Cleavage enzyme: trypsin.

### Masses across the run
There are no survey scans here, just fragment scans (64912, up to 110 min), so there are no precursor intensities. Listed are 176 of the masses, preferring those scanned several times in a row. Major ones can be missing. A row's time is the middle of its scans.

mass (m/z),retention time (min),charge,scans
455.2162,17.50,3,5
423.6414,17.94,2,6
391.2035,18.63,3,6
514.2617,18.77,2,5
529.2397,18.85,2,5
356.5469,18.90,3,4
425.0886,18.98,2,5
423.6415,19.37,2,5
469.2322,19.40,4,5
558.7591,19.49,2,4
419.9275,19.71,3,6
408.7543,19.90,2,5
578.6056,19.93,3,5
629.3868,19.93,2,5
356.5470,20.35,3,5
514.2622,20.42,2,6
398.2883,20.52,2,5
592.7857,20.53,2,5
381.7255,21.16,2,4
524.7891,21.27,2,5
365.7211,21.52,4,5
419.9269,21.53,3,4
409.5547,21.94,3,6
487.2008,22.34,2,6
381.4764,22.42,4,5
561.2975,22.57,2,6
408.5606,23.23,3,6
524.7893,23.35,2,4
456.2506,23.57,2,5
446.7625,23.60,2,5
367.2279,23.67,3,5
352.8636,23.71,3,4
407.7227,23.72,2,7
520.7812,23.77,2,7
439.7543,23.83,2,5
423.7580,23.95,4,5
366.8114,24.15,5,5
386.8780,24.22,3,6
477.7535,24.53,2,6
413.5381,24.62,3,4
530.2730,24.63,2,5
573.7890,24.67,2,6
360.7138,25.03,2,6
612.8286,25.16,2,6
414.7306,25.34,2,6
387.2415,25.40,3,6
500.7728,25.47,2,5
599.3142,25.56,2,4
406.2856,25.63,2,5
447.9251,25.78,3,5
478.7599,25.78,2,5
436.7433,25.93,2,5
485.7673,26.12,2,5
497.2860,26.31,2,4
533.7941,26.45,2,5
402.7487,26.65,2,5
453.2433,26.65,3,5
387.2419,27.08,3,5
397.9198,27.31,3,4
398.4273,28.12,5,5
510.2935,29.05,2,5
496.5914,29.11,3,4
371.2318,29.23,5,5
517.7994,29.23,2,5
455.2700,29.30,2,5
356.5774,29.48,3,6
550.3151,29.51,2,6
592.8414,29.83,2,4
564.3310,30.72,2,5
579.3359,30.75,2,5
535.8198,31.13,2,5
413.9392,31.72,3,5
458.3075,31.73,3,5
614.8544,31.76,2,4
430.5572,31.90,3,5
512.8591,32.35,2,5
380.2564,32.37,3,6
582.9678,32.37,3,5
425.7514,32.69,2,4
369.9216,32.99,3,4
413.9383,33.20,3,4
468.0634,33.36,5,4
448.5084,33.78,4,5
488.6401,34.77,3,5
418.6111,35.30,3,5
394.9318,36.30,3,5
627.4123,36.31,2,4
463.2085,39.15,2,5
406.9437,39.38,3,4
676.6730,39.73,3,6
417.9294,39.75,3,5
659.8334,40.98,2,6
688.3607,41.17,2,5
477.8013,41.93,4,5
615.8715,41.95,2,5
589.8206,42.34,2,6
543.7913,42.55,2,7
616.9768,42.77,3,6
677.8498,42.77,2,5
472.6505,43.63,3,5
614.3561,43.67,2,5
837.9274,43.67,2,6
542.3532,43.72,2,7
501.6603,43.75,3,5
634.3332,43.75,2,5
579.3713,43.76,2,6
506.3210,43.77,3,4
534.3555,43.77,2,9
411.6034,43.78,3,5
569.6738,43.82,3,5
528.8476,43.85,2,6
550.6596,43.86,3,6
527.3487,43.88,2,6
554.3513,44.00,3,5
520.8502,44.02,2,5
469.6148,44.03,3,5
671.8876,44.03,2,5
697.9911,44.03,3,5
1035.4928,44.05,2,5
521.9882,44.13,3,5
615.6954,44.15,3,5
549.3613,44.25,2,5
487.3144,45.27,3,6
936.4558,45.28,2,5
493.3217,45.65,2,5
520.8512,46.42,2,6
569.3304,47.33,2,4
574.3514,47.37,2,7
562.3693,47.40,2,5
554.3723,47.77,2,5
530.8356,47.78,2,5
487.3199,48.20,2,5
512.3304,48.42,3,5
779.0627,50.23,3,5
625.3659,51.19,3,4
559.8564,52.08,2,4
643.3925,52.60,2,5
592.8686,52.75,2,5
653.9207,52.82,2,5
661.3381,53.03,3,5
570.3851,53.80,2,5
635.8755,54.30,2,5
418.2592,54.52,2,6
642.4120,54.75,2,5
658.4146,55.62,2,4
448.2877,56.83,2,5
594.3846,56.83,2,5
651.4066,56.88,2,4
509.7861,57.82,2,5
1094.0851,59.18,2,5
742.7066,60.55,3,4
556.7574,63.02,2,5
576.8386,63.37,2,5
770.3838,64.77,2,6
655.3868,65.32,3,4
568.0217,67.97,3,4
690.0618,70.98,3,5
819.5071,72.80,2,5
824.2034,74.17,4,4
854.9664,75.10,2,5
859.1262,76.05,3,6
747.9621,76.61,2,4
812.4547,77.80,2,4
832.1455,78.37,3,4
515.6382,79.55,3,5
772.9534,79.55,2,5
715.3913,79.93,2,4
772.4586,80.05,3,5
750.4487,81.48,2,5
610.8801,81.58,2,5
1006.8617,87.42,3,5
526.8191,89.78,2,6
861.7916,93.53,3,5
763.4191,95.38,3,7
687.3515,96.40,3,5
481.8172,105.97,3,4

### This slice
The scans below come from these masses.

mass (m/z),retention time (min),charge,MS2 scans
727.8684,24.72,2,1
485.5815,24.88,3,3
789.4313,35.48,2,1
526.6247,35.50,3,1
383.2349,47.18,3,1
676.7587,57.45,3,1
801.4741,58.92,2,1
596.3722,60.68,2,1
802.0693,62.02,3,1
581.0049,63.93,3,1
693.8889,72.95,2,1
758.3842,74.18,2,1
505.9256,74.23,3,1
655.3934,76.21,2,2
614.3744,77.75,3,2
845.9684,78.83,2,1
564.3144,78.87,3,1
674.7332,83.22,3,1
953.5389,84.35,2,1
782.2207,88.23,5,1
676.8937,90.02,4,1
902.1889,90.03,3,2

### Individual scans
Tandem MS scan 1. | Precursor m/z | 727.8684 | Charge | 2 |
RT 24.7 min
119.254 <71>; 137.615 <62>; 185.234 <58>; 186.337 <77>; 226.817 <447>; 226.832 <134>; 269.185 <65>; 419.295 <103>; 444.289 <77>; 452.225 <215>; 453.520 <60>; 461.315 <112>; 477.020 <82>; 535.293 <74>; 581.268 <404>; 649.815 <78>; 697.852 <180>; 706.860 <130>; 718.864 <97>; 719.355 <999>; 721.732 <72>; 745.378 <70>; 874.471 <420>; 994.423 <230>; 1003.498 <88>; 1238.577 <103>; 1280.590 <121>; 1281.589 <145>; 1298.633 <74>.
ID: (+304.21)-RPNSDEGYGR 90%
Marked peaks: y4 (452.225), y5 (581.268), y9 (994.423), b1 (461.315), b5 (874.471), precursor-18^2+ (718.864), precursor-17^2+ (719.355)

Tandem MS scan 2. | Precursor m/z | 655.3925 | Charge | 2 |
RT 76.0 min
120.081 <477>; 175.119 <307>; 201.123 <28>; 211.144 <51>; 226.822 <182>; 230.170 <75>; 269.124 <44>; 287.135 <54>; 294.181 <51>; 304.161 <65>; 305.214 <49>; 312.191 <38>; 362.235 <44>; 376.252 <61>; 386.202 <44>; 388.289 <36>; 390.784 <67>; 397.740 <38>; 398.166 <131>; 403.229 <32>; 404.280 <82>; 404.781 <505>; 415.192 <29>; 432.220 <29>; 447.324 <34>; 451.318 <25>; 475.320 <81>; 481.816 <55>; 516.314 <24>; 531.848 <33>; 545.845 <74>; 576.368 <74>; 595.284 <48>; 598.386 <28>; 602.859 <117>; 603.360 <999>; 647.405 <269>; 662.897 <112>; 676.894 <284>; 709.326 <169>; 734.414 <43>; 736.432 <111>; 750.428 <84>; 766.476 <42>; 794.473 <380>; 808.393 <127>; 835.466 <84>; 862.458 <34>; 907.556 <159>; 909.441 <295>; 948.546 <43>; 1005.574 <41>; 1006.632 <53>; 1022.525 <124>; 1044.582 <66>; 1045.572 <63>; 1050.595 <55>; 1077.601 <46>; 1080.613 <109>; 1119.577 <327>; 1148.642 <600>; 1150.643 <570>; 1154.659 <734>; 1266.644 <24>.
ID: (+304.21)-GITAFIVER 99%
Marked peaks: y1 (175.119), y2 (304.161), y3 (403.229), y4 (516.314), y6 (734.414), y7 (835.466), y8 (948.546), b1 (362.235), b2 (475.320), b3 (576.368), b4 (647.405), b5 (794.473), b6 (907.556), b7 (1006.632), y2-17 (287.135), y3-17 (386.202), a2 (447.324), a5 (766.476), imm. F (120.081), intact tag (305.214)

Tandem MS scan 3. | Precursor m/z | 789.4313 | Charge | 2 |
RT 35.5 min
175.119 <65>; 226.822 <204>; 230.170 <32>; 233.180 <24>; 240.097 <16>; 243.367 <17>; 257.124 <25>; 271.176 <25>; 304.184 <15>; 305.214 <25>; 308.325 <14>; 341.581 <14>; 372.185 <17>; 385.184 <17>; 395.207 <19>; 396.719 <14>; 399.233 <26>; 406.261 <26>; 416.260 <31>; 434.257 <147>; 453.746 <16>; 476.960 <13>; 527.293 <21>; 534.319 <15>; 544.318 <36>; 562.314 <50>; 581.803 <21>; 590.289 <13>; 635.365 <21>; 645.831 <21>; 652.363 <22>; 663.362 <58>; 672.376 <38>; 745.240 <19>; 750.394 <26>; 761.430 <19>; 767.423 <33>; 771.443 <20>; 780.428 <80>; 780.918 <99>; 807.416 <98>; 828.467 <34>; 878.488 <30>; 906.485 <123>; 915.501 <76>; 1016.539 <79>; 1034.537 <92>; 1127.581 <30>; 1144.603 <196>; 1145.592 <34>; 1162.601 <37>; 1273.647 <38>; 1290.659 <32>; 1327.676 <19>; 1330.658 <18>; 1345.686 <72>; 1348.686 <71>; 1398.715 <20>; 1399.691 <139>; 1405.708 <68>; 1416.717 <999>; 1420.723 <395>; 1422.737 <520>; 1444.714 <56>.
ID: (+304.21)-EQTSGVQQQIR 99%
Marked peaks: y1 (175.119), y3 (416.260), y4 (544.318), y5 (672.376), y6 (771.443), y7 (828.467), y8 (915.501), y9 (1016.539), y10 (1144.603), b1 (434.257), b2 (562.314), b3 (663.362), b4 (750.394), b5 (807.416), b6 (906.485), b7 (1034.537), b8 (1162.601), b9 (1290.659), y2-17 (271.176), y3-17 (399.233), y4-17 (527.293), y10-17 (1127.581), a1 (406.261), a2 (534.319), a3 (635.365), a6 (878.488), precursor-18^2+ (780.428), precursor-17^2+ (780.918), int(SGVQ) (372.185), int(QQQ) (385.184), intact tag (305.214)

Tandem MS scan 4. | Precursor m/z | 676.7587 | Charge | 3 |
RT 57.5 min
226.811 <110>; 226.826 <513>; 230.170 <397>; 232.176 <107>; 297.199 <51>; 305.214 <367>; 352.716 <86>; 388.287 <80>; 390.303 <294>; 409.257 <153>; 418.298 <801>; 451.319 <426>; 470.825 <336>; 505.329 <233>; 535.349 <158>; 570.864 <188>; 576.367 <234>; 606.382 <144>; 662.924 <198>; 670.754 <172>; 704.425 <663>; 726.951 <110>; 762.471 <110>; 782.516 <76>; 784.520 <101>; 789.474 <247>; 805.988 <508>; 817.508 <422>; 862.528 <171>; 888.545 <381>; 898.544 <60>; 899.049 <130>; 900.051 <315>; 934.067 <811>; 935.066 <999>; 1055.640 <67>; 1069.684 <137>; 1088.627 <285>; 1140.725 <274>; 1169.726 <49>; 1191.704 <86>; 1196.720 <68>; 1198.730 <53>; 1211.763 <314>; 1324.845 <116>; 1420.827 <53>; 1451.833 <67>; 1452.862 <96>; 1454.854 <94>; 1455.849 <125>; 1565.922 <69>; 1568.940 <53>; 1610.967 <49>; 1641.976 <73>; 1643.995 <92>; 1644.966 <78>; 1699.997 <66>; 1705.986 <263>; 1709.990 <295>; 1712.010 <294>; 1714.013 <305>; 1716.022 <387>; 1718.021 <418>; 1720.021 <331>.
ID: (+304.21)-ISAQLAAEGK(+304.21)K(+304.21) 99%
Marked peaks: y1 (451.319), y3^2+ (470.825), y4 (1069.684), y4^2+ (535.349), y5 (1140.725), y5^2+ (570.864), y6 (1211.763), y6^2+ (606.382), y7 (1324.845), y7^2+ (662.924), y8^2+ (726.951), y9^2+ (762.471), y10 (1610.967), y10^2+ (805.988), b1 (418.298), b2 (505.329), b3 (576.367), b4 (704.425), b5 (817.508), b6 (888.545), b8 (1088.627), b10^2+ (789.474), a1 (390.303), precursor-18^3+ (670.754), intact tag (305.214)

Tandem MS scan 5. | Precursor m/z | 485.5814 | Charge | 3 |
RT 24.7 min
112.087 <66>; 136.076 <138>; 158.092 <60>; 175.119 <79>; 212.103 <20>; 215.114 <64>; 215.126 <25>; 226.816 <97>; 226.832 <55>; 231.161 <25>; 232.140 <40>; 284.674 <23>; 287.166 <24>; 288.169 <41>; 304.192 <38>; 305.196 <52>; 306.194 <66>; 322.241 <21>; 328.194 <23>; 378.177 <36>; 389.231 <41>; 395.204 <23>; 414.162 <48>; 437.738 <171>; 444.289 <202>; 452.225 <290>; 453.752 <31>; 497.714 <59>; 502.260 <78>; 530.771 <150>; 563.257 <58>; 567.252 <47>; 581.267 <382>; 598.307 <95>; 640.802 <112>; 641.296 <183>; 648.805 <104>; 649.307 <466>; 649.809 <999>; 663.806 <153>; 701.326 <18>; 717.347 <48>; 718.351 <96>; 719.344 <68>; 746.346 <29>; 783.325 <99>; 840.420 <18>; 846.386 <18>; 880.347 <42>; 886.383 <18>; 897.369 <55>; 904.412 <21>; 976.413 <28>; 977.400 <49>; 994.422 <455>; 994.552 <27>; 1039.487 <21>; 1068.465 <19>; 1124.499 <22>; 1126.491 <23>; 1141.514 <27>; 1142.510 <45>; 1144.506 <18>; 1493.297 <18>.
The same neutral mass as scan 1, in a different charge state and at about the same time. The peaks in common include scan 1's y4, y5 and y9.
ID: (+304.21)-RPNSDEGYGR 99%
Marked peaks: y1 (175.119), y2 (232.140), y3 (395.204), y4 (452.225), y5 (581.267), y7 (783.325), y8 (897.369), y9 (994.422), y9^2+ (497.714), b1^2+ (231.161), b5^2+ (437.738), b6^2+ (502.260), b7^2+ (530.771), y1-17 (158.092), y2-17 (215.114), y3-17 (378.177), y5-18 (563.257), y8-17 (880.347), y9-18 (976.413), y9-17 (977.400), b3-17^2+ (328.194), int(PN) (212.103), int(PNSD) (414.162), imm. R-17 (112.087), imm. Y (136.076)

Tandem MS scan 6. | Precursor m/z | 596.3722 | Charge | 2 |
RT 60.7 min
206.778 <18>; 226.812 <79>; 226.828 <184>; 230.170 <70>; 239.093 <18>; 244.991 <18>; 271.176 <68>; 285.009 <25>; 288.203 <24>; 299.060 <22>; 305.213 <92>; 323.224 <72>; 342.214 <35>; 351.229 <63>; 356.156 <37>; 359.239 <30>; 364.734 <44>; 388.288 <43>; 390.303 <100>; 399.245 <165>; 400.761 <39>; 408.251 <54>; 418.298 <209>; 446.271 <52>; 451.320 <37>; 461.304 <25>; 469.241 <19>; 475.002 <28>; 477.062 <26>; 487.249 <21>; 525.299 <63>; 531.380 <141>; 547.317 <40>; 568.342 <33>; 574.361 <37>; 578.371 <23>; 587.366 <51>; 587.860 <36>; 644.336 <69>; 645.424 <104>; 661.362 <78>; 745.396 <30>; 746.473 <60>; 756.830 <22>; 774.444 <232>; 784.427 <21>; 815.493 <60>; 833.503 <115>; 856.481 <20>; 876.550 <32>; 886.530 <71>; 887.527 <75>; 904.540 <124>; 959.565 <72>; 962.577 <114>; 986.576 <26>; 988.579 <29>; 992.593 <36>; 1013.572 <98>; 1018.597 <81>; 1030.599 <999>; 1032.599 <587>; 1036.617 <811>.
ID: (+304.21)-IINTSALR 50%; or (+304.21)-ILNTSAIR 50%
I/L variants: identical fragment masses.
Marked peaks (top candidate): y2 (288.203), y3 (359.239), y4 (446.271), y5 (547.317), y6 (661.362), y7 (774.444), b1 (418.298), b2 (531.380), b3 (645.424), b4 (746.473), b5 (833.503), b6 (904.540), y2-17 (271.176), y3-17 (342.214), y6-17 (644.336), b5-18 (815.493), b6-18 (886.530), a1 (390.303), a6 (876.550), precursor-18^2+ (587.366), precursor-17^2+ (587.860), intact tag (305.213), b6-18 isotope (887.527)

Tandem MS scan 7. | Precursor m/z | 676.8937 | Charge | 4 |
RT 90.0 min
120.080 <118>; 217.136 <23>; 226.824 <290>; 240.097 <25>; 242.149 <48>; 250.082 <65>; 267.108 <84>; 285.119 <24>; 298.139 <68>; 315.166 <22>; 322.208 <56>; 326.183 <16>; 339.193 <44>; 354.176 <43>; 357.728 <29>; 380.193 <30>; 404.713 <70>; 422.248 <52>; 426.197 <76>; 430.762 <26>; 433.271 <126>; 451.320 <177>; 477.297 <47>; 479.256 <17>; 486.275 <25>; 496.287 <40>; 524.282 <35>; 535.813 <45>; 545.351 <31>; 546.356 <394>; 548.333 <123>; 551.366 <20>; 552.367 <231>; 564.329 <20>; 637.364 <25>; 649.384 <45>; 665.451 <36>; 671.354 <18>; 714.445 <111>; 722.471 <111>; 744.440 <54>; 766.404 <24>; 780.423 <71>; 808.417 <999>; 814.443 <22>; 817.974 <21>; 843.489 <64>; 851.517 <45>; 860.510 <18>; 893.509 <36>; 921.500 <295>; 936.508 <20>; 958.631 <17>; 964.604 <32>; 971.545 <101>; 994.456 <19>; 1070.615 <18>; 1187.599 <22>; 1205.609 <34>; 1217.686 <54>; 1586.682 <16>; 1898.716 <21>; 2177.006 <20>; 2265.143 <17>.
ID: (+304.21)-QIPAEQVFPGAQGLLEGLTK(+304.21) 99%
Marked peaks: y1 (451.320), y2 (552.367), y3 (665.451), y4 (722.471), y5 (851.517), y6 (964.604), y12^2+ (744.440), y13^2+ (817.974), b1 (433.271), b2 (546.356), b4 (714.445), b5 (843.489), b6 (971.545), b7 (1070.615), b8 (1217.686), int(PAE) (298.139), int(PGAQ) (354.176), int(PAEQ) (426.197), int(PGAQGL) (524.282), imm. F (120.080)

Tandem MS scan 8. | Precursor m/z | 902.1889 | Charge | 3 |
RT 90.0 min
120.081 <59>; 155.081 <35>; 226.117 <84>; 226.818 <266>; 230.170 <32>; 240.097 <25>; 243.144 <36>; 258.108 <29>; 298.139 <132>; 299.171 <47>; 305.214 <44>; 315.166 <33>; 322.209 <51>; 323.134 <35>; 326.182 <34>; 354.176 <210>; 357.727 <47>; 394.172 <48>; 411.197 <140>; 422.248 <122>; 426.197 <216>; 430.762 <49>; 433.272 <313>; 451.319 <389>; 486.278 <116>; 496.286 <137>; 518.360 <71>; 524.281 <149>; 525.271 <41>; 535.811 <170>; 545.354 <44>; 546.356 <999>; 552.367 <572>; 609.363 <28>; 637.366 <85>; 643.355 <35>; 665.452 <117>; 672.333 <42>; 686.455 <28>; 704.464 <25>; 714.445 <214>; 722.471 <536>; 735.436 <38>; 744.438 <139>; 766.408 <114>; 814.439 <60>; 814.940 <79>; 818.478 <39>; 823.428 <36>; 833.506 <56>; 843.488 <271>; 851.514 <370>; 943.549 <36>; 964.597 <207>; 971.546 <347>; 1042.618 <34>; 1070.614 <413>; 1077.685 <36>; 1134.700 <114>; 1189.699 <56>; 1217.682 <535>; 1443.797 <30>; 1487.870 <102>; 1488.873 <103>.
The same neutral mass as scan 7, in a different charge state and at about the same time. Recurring here: scan 7's b8, y1, y2, y3, y4, y5, y6 and y12^2+.
ID: (+304.21)-QIPAEQVFPGAQGLLEGLTK(+304.21) 99%
Marked peaks: y1 (451.319), y2 (552.367), y3 (665.452), y4 (722.471), y5 (851.514), y6 (964.597), y7 (1077.685), y8 (1134.700), y12 (1487.870), y12^2+ (744.438), b1 (433.272), b2 (546.356), b4 (714.445), b5 (843.488), b6 (971.546), b7 (1070.614), b8 (1217.682), y4-18 (704.464), y5-18 (833.506), y12-18^2+ (735.436), a2 (518.360), a4 (686.455), a6 (943.549), a7 (1042.618), int(PG) (155.081), int(PGA) (226.117), int(EQ-18) (240.097), int(EQ) (258.108), int(PAE) (298.139), int(QGL) (299.171), int(PGAQ) (354.176), int(PGAQG) (411.197), int(PAEQ) (426.197), int(PGAQGL) (524.281), int(PAEQVF) (672.333), imm. F (120.081), intact tag (305.214), y12 isotope (1488.873)

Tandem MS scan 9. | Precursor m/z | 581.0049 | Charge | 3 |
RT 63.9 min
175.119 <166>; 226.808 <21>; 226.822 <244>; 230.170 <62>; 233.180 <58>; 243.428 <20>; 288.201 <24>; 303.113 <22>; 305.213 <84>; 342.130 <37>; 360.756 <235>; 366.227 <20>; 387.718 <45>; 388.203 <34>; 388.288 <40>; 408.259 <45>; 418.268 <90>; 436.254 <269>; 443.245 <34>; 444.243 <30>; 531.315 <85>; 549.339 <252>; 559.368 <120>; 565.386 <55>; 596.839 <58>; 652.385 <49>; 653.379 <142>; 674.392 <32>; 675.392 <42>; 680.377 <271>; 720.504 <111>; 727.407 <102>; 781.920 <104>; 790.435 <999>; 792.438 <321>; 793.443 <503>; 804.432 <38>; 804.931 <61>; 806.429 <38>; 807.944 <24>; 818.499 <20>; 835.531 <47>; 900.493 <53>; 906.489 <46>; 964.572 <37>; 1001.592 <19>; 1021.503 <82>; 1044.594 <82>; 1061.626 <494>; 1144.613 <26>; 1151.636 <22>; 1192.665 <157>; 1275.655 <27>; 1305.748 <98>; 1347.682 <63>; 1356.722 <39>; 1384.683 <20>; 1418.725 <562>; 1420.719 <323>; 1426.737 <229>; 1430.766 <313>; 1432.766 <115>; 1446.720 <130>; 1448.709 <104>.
ID: (+304.21)-MLMPEDK(+304.21)IR 99%
Marked peaks: y1 (175.119), y2 (288.201), y3 (720.504), y3^2+ (360.756), y4 (835.531), y4^2+ (418.268), y5 (964.572), y6 (1061.626), y6^2+ (531.315), y7 (1192.665), y7^2+ (596.839), y8 (1305.748), y8^2+ (653.379), b1 (436.254), b2 (549.339), b3 (680.377), b6 (1021.503), b7^2+ (727.407), y4-17 (818.499), y6-17 (1044.594), a1 (408.259), a3 (652.385), int(PED) (342.130), intact tag (305.213)

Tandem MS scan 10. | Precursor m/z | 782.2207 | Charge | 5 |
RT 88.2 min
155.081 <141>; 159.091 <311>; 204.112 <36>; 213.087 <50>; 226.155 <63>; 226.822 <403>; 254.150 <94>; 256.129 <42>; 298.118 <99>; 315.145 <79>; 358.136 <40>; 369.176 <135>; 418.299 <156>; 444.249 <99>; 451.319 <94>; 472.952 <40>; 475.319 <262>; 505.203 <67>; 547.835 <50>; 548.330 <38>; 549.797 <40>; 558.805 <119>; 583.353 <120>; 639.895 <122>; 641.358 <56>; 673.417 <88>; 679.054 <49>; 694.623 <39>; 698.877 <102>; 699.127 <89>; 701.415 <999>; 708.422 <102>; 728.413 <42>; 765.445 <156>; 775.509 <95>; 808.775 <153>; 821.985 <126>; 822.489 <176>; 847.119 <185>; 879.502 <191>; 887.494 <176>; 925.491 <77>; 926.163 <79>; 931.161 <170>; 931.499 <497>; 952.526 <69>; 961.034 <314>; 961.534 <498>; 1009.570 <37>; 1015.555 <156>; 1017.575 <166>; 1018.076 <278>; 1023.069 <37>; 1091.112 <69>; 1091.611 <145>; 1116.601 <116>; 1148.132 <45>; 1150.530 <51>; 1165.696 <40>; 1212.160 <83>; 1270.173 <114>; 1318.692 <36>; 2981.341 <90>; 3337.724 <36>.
ID: (+304.21)-LGPEWQTPGVN(+0.98)GANFIYDINHLAYRPNLK(+304.21) 90%
Marked peaks: y1 (451.319), y6^2+ (547.835), y7 (1165.696), y7^2+ (583.353), y8^2+ (639.895), y9^2+ (708.422), y10^2+ (765.445), y11^2+ (821.985), y11^3+ (548.330), y12^2+ (879.502), y13^2+ (961.034), y14^2+ (1017.575), y15^2+ (1091.112), y16^2+ (1148.132), y18^2+ (1212.160), y22^3+ (931.161), b1 (418.299), b2 (475.319), b4 (701.415), b5 (887.494), b6 (1015.555), b7 (1116.601), y13-17^2+ (952.526), a4 (673.417), int(GP) (155.081), int(PGV) (254.150), int(TPG) (256.129), int(WQ) (315.145), int(N(+0.98)GAN) (358.136), int(PGVN(+0.98)) (369.176), imm. W (159.091), y11^2+ isotope (822.489), y22^3+ isotope (931.499), y13^2+ isotope (961.534), y14^2+ isotope (1018.076), y15^2+ isotope (1091.611)

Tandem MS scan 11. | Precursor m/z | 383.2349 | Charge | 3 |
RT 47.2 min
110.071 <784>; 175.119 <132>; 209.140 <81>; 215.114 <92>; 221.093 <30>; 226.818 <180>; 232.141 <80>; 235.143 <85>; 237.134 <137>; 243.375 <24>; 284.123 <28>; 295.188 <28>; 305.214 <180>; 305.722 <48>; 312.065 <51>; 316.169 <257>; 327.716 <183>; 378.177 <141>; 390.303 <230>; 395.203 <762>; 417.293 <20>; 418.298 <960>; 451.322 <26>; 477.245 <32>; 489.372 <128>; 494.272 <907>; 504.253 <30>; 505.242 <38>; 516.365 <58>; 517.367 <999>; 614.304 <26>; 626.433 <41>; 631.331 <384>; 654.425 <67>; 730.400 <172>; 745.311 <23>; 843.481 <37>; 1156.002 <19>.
ID: (+304.21)-LVHVYGR 99%
Marked peaks: y1 (175.119), y2 (232.141), y3 (395.203), y4 (494.272), y5 (631.331), y5^2+ (316.169), y6 (730.400), b1 (418.298), b2 (517.367), b3 (654.425), b3^2+ (327.716), y2-17 (215.114), y3-17 (378.177), y4-17 (477.245), y5-17 (614.304), a1 (390.303), a2 (489.372), a3 (626.433), int(VH-28) (209.140), int(YG) (221.093), int(VH) (237.134), imm. H (110.071), intact tag (305.214)

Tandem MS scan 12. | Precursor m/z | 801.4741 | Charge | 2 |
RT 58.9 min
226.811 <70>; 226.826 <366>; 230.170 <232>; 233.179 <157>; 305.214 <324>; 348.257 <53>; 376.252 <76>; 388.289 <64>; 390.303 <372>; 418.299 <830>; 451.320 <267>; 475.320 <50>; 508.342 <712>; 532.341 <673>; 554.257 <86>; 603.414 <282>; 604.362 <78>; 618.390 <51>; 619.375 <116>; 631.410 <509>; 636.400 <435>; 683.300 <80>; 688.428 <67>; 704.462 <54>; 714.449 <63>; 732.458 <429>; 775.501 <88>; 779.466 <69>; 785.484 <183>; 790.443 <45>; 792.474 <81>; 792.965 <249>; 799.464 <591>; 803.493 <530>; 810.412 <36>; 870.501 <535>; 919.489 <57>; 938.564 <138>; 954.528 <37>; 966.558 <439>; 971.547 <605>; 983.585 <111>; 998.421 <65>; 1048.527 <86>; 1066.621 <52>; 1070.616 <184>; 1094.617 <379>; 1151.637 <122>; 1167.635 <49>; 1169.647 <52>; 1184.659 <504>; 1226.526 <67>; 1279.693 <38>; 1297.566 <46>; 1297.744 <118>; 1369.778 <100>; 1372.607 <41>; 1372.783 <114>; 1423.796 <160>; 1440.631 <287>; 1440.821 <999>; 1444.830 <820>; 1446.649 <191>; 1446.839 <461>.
ID: (+304.21)-INVTAYQGK(+304.21) 90%
Marked peaks: y1 (451.320), y2 (508.342), y3 (636.400), y4 (799.464), y5 (870.501), y6 (971.547), y7 (1070.616), y8 (1184.659), b1 (418.299), b2 (532.341), b3 (631.410), b4 (732.458), b5 (803.493), b6 (966.558), b7 (1094.617), b8 (1151.637), y3-18 (618.390), y3-17 (619.375), y6-17 (954.528), y8-17 (1167.635), b4-18 (714.449), b5-18 (785.484), a1 (390.303), a3 (603.414), a4 (704.462), a5 (775.501), a6 (938.564), a7 (1066.621), precursor-18^2+ (792.474), precursor-17^2+ (792.965), intact tag (305.214)
Likely interfering peptide: (+304.21)-AVEWEEYSER, 2+, precursor 801.39. Ions: b2 (475.320), y4 (554.257), b3 (604.362), y5 (683.300), b4 (790.443), b5 (919.489), y7 (998.421), b6 (1048.527), y9 (1226.526)

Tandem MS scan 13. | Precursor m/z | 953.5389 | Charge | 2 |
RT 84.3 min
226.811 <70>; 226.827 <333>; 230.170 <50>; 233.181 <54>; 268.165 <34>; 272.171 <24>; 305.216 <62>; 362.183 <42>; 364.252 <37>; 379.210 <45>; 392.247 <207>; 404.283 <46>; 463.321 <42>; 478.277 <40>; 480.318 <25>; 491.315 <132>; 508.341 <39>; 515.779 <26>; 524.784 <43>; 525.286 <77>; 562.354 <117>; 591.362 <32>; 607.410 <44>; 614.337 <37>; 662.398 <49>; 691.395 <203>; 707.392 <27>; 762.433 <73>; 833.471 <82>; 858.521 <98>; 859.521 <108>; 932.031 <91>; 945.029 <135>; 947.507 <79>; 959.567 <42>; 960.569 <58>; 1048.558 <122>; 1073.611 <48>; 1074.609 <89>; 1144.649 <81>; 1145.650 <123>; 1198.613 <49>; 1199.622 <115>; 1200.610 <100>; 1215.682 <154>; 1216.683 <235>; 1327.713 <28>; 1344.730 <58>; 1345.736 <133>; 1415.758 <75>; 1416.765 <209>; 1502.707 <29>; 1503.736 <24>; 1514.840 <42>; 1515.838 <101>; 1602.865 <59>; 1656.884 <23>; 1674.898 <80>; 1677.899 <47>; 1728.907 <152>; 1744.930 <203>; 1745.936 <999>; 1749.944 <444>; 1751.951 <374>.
ID: (+304.21)-SVAEAANTPVALVFGR 99%
Marked peaks: y3 (379.210), y4 (478.277), y5 (591.362), y6 (662.398), y8 (858.521), y9 (959.567), y10 (1073.611), y11 (1144.649), y12 (1215.682), y13 (1344.730), y14 (1415.758), y15 (1514.840), b1 (392.247), b2 (491.315), b3 (562.354), b4 (691.395), b5 (762.433), b6 (833.471), b7 (947.507), b8 (1048.558), y3-17 (362.183), y13-17 (1327.713), a1 (364.252), a2 (463.321), precursor-17^2+ (945.029), int(PVA) (268.165), int(PVALV) (480.318), intact tag (305.216), y8 isotope (859.521)

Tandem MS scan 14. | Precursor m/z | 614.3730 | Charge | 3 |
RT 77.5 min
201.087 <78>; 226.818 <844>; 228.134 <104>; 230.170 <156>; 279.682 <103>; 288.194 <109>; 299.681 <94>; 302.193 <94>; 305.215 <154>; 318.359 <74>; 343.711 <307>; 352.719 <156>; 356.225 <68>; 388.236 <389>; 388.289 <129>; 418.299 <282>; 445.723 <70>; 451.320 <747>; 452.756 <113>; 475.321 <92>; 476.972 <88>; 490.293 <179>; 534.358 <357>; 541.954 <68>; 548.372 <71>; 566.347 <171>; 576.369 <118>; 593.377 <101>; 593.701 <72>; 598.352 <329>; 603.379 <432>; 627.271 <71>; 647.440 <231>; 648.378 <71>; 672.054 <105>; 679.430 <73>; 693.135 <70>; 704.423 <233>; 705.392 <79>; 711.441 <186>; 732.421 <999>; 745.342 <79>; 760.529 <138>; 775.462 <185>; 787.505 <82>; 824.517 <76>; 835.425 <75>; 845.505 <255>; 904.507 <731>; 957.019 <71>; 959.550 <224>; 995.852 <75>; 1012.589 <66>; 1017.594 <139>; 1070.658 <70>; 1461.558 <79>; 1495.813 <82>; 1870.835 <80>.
ID: (+304.21)-IGTQAELLIM(+15.99)K(+304.21) 99%
Marked peaks: y1 (451.320), y2 (598.352), y2^2+ (299.681), y3 (711.441), y3^2+ (356.225), y4 (824.517), b1 (418.299), b2 (475.321), b3 (576.369), b4 (704.423), b5 (775.462), b6 (904.507), b7 (1017.594), y2-64 (534.358), y3-64 (647.440), y4-64 (760.529), a3 (548.372), intact tag (305.215)

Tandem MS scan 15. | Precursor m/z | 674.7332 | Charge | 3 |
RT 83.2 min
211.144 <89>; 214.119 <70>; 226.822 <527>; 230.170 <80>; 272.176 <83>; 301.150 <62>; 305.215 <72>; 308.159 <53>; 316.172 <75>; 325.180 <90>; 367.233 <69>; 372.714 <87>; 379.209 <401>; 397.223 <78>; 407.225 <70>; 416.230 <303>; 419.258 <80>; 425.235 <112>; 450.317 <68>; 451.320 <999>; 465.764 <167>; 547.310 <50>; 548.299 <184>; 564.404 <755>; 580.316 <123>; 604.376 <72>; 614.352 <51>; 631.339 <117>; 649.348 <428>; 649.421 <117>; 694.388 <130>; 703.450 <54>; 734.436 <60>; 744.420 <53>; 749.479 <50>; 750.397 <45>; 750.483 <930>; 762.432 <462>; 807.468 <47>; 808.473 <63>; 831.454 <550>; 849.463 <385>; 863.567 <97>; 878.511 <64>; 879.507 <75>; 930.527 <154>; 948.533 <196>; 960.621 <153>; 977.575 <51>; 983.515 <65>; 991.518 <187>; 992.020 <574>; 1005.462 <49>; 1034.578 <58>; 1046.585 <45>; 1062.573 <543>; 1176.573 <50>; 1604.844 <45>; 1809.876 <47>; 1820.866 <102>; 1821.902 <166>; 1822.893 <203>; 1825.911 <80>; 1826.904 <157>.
ID: (+304.21)-NETLSVNPIWIK(+304.21) 99%
Marked peaks: y1 (451.320), y2 (564.404), y3 (750.483), y4 (863.567), y5 (960.621), b1 (419.258), b2 (548.299), b3 (649.348), b4 (762.432), b5 (849.463), b6 (948.533), b7 (1062.573), y3-17^2+ (367.233), b3-18 (631.339), b4-18 (744.420), b5-18 (831.454), b6-18 (930.527), a4 (734.436), a7 (1034.578), int(PI) (211.144), int(VN) (214.119), int(SVN) (301.150), int(PIW) (397.223), intact tag (305.215)

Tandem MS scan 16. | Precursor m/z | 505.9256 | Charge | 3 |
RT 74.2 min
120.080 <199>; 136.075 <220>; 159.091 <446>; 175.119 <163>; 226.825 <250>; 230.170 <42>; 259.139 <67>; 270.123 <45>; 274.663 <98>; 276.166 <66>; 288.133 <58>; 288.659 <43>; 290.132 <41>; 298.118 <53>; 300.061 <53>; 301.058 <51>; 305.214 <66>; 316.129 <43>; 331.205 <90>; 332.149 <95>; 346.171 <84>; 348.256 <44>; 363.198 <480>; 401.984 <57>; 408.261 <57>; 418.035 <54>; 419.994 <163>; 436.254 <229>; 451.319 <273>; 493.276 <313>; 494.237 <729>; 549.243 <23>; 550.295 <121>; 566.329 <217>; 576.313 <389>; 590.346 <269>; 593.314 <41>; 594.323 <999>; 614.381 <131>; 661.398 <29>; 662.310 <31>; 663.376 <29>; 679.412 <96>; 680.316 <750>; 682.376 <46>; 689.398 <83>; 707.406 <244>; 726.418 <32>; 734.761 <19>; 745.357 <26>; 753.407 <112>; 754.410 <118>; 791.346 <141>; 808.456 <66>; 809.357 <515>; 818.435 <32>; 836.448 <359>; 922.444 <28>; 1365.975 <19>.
ID: (+304.21)-MGTIEWMSTR 99%
Marked peaks: y1 (175.119), y2 (276.166), y3 (363.198), y4 (494.237), y5 (680.316), y6 (809.357), y7 (922.444), b1 (436.254), b2 (493.276), b3 (594.323), b4 (707.406), b5 (836.448), y2-17 (259.139), y3-17 (346.171), y5-18 (662.310), y5-17^2+ (332.149), y6-18 (791.346), b3-18 (576.313), b4-18 (689.398), b5-18 (818.435), a1 (408.261), a3 (566.329), a4 (679.412), a5 (808.456), int(EW-28) (288.133), int(EW-18) (298.118), int(EW) (316.129), imm. W (159.091), intact tag (305.214)

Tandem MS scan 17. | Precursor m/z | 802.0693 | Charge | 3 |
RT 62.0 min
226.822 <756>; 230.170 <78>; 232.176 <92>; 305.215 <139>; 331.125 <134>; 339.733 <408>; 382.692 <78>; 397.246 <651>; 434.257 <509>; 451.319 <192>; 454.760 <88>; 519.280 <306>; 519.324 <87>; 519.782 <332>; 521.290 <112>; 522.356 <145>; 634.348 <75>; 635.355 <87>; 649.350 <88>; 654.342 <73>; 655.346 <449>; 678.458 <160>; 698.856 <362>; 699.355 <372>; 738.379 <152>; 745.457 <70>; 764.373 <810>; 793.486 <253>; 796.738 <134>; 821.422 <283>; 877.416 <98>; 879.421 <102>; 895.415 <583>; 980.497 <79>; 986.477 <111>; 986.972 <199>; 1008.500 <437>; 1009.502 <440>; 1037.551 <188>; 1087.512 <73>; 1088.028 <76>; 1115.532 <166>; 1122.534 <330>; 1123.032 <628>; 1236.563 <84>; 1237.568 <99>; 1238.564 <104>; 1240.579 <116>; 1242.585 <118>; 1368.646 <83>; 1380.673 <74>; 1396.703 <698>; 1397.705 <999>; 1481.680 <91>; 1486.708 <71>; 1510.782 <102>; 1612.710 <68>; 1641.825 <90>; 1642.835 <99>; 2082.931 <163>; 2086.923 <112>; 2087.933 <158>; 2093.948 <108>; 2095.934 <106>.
ID: (+304.21)-ESQDMIPFDEDDRAK(+304.21) 99%
Marked peaks: y1 (451.319), y2 (522.356), y3 (678.458), y3^2+ (339.733), y4 (793.486), y4^2+ (397.246), y5^2+ (454.760), y6 (1037.551), y6^2+ (519.280), y9 (1396.703), y9^2+ (698.856), b1 (434.257), b2 (521.290), b3 (649.350), b4 (764.373), b5 (895.415), b6 (1008.500), int(SQD) (331.125), intact tag (305.215), y6^2+ isotope (519.782), y9^2+ isotope (699.355), b6 isotope (1009.502), y9 isotope (1397.705)

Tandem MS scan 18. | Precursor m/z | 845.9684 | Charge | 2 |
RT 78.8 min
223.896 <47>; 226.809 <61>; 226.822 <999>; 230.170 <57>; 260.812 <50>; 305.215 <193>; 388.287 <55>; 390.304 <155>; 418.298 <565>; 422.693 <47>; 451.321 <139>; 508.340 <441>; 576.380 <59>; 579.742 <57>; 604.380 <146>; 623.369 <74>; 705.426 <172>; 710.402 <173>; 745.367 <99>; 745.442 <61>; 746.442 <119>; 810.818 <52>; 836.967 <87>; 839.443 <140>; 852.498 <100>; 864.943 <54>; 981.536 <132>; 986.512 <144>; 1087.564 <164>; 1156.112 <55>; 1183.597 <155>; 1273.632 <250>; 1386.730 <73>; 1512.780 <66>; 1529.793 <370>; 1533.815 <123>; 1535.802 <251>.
ID: (+304.21)-LWTFESDGK(+304.21) 99%
Marked peaks: y1 (451.321), y2 (508.340), y3 (623.369), y4 (710.402), y5 (839.443), y6 (986.512), y7 (1087.564), y8 (1273.632), b1 (418.298), b2 (604.380), b3 (705.426), b4 (852.498), b5 (981.536), b7 (1183.597), a1 (390.304), a2 (576.380), precursor-18^2+ (836.967), intact tag (305.215)

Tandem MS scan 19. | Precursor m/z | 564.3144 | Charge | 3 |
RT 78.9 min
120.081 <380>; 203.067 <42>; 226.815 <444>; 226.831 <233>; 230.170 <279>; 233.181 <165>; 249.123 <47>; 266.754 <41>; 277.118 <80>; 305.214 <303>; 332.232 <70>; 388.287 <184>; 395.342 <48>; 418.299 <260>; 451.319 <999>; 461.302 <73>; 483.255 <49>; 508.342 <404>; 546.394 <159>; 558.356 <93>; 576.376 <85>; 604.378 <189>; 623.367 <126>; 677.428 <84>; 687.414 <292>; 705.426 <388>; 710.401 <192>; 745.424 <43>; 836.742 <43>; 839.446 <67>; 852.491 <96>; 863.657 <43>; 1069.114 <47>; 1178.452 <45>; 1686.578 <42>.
The same neutral mass as scan 18, at another charge and at about the same time. Shared peaks include scan 18's b2, b3, b4, y1, y2, y3, y4 and y5.
ID: (+304.21)-LWTFESDGK(+304.21) 99%
Marked peaks: y1 (451.319), y2 (508.342), y3 (623.367), y4 (710.401), y5 (839.446), b1 (418.299), b2 (604.378), b3 (705.426), b4 (852.491), b3-18 (687.414), a3 (677.428), int(SD) (203.067), int(TF) (249.123), int(FE) (277.118), imm. F (120.081), intact tag (305.214)

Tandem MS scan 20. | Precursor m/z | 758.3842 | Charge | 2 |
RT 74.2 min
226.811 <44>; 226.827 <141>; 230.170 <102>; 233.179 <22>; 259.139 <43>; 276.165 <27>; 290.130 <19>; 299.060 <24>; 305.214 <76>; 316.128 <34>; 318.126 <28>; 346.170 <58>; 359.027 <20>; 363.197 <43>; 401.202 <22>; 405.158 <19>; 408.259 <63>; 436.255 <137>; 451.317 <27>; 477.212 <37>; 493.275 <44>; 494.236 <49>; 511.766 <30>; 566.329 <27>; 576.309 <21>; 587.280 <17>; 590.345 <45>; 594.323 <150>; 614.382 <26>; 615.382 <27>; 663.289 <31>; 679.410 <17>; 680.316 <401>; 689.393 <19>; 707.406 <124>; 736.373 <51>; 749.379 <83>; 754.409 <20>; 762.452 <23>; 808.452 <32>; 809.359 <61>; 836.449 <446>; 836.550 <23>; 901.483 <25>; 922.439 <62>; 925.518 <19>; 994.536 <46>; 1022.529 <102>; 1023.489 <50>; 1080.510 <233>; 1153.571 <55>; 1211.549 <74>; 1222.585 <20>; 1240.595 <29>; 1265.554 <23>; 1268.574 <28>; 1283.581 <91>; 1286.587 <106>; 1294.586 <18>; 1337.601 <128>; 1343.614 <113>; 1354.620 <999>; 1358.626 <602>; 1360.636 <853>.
Same neutral mass as scan 16, in a different charge state and at about the same time. The peaks in common include scan 16's b4, b5, y2, y3, y4, y5, y6 and y7.
ID: (+304.21)-MGTIEWMSTR 99%
Marked peaks: y2 (276.165), y3 (363.197), y4 (494.236), y5 (680.316), y6 (809.359), y7 (922.439), y8 (1023.489), y9 (1080.510), b1 (436.255), b2 (493.275), b3 (594.323), b4 (707.406), b5 (836.449), b6 (1022.529), b7 (1153.571), b8 (1240.595), y2-17 (259.139), y3-17 (346.170), y4-17 (477.212), y5-17 (663.289), b3-18 (576.309), b4-18 (689.393), b8-18 (1222.585), a1 (408.259), a3 (566.329), a4 (679.410), a5 (808.452), a6 (994.536), precursor-18^2+ (749.379), int(GTIE) (401.202), int(WMS) (405.158), intact tag (305.214)

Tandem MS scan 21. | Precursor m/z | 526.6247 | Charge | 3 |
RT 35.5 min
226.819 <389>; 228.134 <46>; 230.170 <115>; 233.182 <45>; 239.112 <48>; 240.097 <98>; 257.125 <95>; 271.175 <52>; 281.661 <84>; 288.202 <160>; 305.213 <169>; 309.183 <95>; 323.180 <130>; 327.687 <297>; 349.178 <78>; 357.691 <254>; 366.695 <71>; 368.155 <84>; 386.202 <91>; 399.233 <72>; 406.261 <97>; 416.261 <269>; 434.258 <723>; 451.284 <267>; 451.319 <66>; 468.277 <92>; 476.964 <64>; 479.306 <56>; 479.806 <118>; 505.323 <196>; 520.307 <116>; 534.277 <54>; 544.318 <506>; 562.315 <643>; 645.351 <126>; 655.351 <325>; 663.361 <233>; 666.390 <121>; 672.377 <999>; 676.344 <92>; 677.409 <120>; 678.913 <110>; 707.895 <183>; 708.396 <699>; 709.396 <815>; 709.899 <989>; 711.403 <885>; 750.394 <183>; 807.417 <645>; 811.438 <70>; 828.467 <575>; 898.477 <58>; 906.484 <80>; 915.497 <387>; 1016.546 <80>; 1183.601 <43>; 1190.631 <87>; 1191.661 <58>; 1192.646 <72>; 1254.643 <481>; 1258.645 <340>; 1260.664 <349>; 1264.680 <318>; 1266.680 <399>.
Same neutral mass as scan 3, in a different charge state and at about the same time. The peaks in common include scan 3's b5, b6, y3, y4, y5, y7, y8 and y9.
ID: (+304.21)-EQTSGVQQQIR 99%
Marked peaks: y2 (288.202), y3 (416.261), y4 (544.318), y5 (672.377), y7 (828.467), y8 (915.497), y9 (1016.546), b1 (434.258), b2 (562.315), b3 (663.361), b4 (750.394), b5 (807.417), b6 (906.484), y2-17 (271.175), y3-17 (399.233), y5-17 (655.351), y7-17 (811.438), y8-17 (898.477), b3-18 (645.351), a1 (406.261), int(VQ) (228.134), int(QQ) (257.125), intact tag (305.213)

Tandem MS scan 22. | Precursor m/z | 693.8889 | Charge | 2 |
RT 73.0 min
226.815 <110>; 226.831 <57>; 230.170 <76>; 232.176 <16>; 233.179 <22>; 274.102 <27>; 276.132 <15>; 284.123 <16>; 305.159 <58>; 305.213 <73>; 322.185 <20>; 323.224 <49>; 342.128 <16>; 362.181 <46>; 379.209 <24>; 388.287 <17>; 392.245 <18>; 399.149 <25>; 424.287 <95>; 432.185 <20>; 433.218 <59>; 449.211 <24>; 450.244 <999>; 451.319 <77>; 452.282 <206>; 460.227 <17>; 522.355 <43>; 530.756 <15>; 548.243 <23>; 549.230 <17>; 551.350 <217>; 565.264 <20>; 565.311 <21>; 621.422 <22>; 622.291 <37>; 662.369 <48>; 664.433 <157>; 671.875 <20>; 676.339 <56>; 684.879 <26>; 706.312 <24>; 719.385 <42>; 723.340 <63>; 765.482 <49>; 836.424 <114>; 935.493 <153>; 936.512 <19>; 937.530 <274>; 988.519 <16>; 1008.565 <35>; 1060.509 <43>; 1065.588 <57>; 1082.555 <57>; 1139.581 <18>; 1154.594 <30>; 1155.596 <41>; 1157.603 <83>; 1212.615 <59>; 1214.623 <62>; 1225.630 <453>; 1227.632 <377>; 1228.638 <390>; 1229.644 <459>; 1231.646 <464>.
ID: (+304.21)-FVITGDAGFR 99%
Marked peaks: y2 (322.185), y3 (379.209), y4 (450.244), y6 (622.291), y7 (723.340), y8 (836.424), y9 (935.493), b1 (452.282), b2 (551.350), b3 (664.433), b4 (765.482), b6 (937.530), b7 (1008.565), b8 (1065.588), y2-17 (305.159), y4-17 (433.218), y5-17 (548.243), y7-17 (706.312), a1 (424.287), precursor-18^2+ (684.879), int(TGD) (274.102), int(AGF) (276.132), intact tag (305.213)

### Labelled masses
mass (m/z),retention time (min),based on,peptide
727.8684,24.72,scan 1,(+304.21)-RPNSDEGYGR
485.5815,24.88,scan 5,(+304.21)-RPNSDEGYGR
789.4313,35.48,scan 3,(+304.21)-EQTSGVQQQIR
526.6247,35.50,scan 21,(+304.21)-EQTSGVQQQIR
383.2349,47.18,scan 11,(+304.21)-LVHVYGR
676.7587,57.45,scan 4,(+304.21)-ISAQLAAEGK(+304.21)K(+304.21)
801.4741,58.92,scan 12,(+304.21)-INVTAYQGK(+304.21)
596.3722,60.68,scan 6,(+304.21)-IINTSALR (I or L uncertain)
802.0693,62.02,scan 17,(+304.21)-ESQDMIPFDEDDRAK(+304.21)
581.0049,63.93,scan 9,(+304.21)-MLMPEDK(+304.21)IR
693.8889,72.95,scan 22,(+304.21)-FVITGDAGFR
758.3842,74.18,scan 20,(+304.21)-MGTIEWMSTR
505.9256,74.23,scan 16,(+304.21)-MGTIEWMSTR
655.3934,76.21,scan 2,(+304.21)-GITAFIVER
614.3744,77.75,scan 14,(+304.21)-IGTQAELLIM(+15.99)K(+304.21)
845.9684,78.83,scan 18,(+304.21)-LWTFESDGK(+304.21)
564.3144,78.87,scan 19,(+304.21)-LWTFESDGK(+304.21)
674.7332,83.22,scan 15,(+304.21)-NETLSVNPIWIK(+304.21)
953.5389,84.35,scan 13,(+304.21)-SVAEAANTPVALVFGR
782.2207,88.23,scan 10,(+304.21)-LGPEWQTPGVN(+0.98)GANFIYDINHLAYRPNLK(+304.21)
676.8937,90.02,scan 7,(+304.21)-QIPAEQVFPGAQGLLEGLTK(+304.21)
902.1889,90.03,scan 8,(+304.21)-QIPAEQVFPGAQGLLEGLTK(+304.21)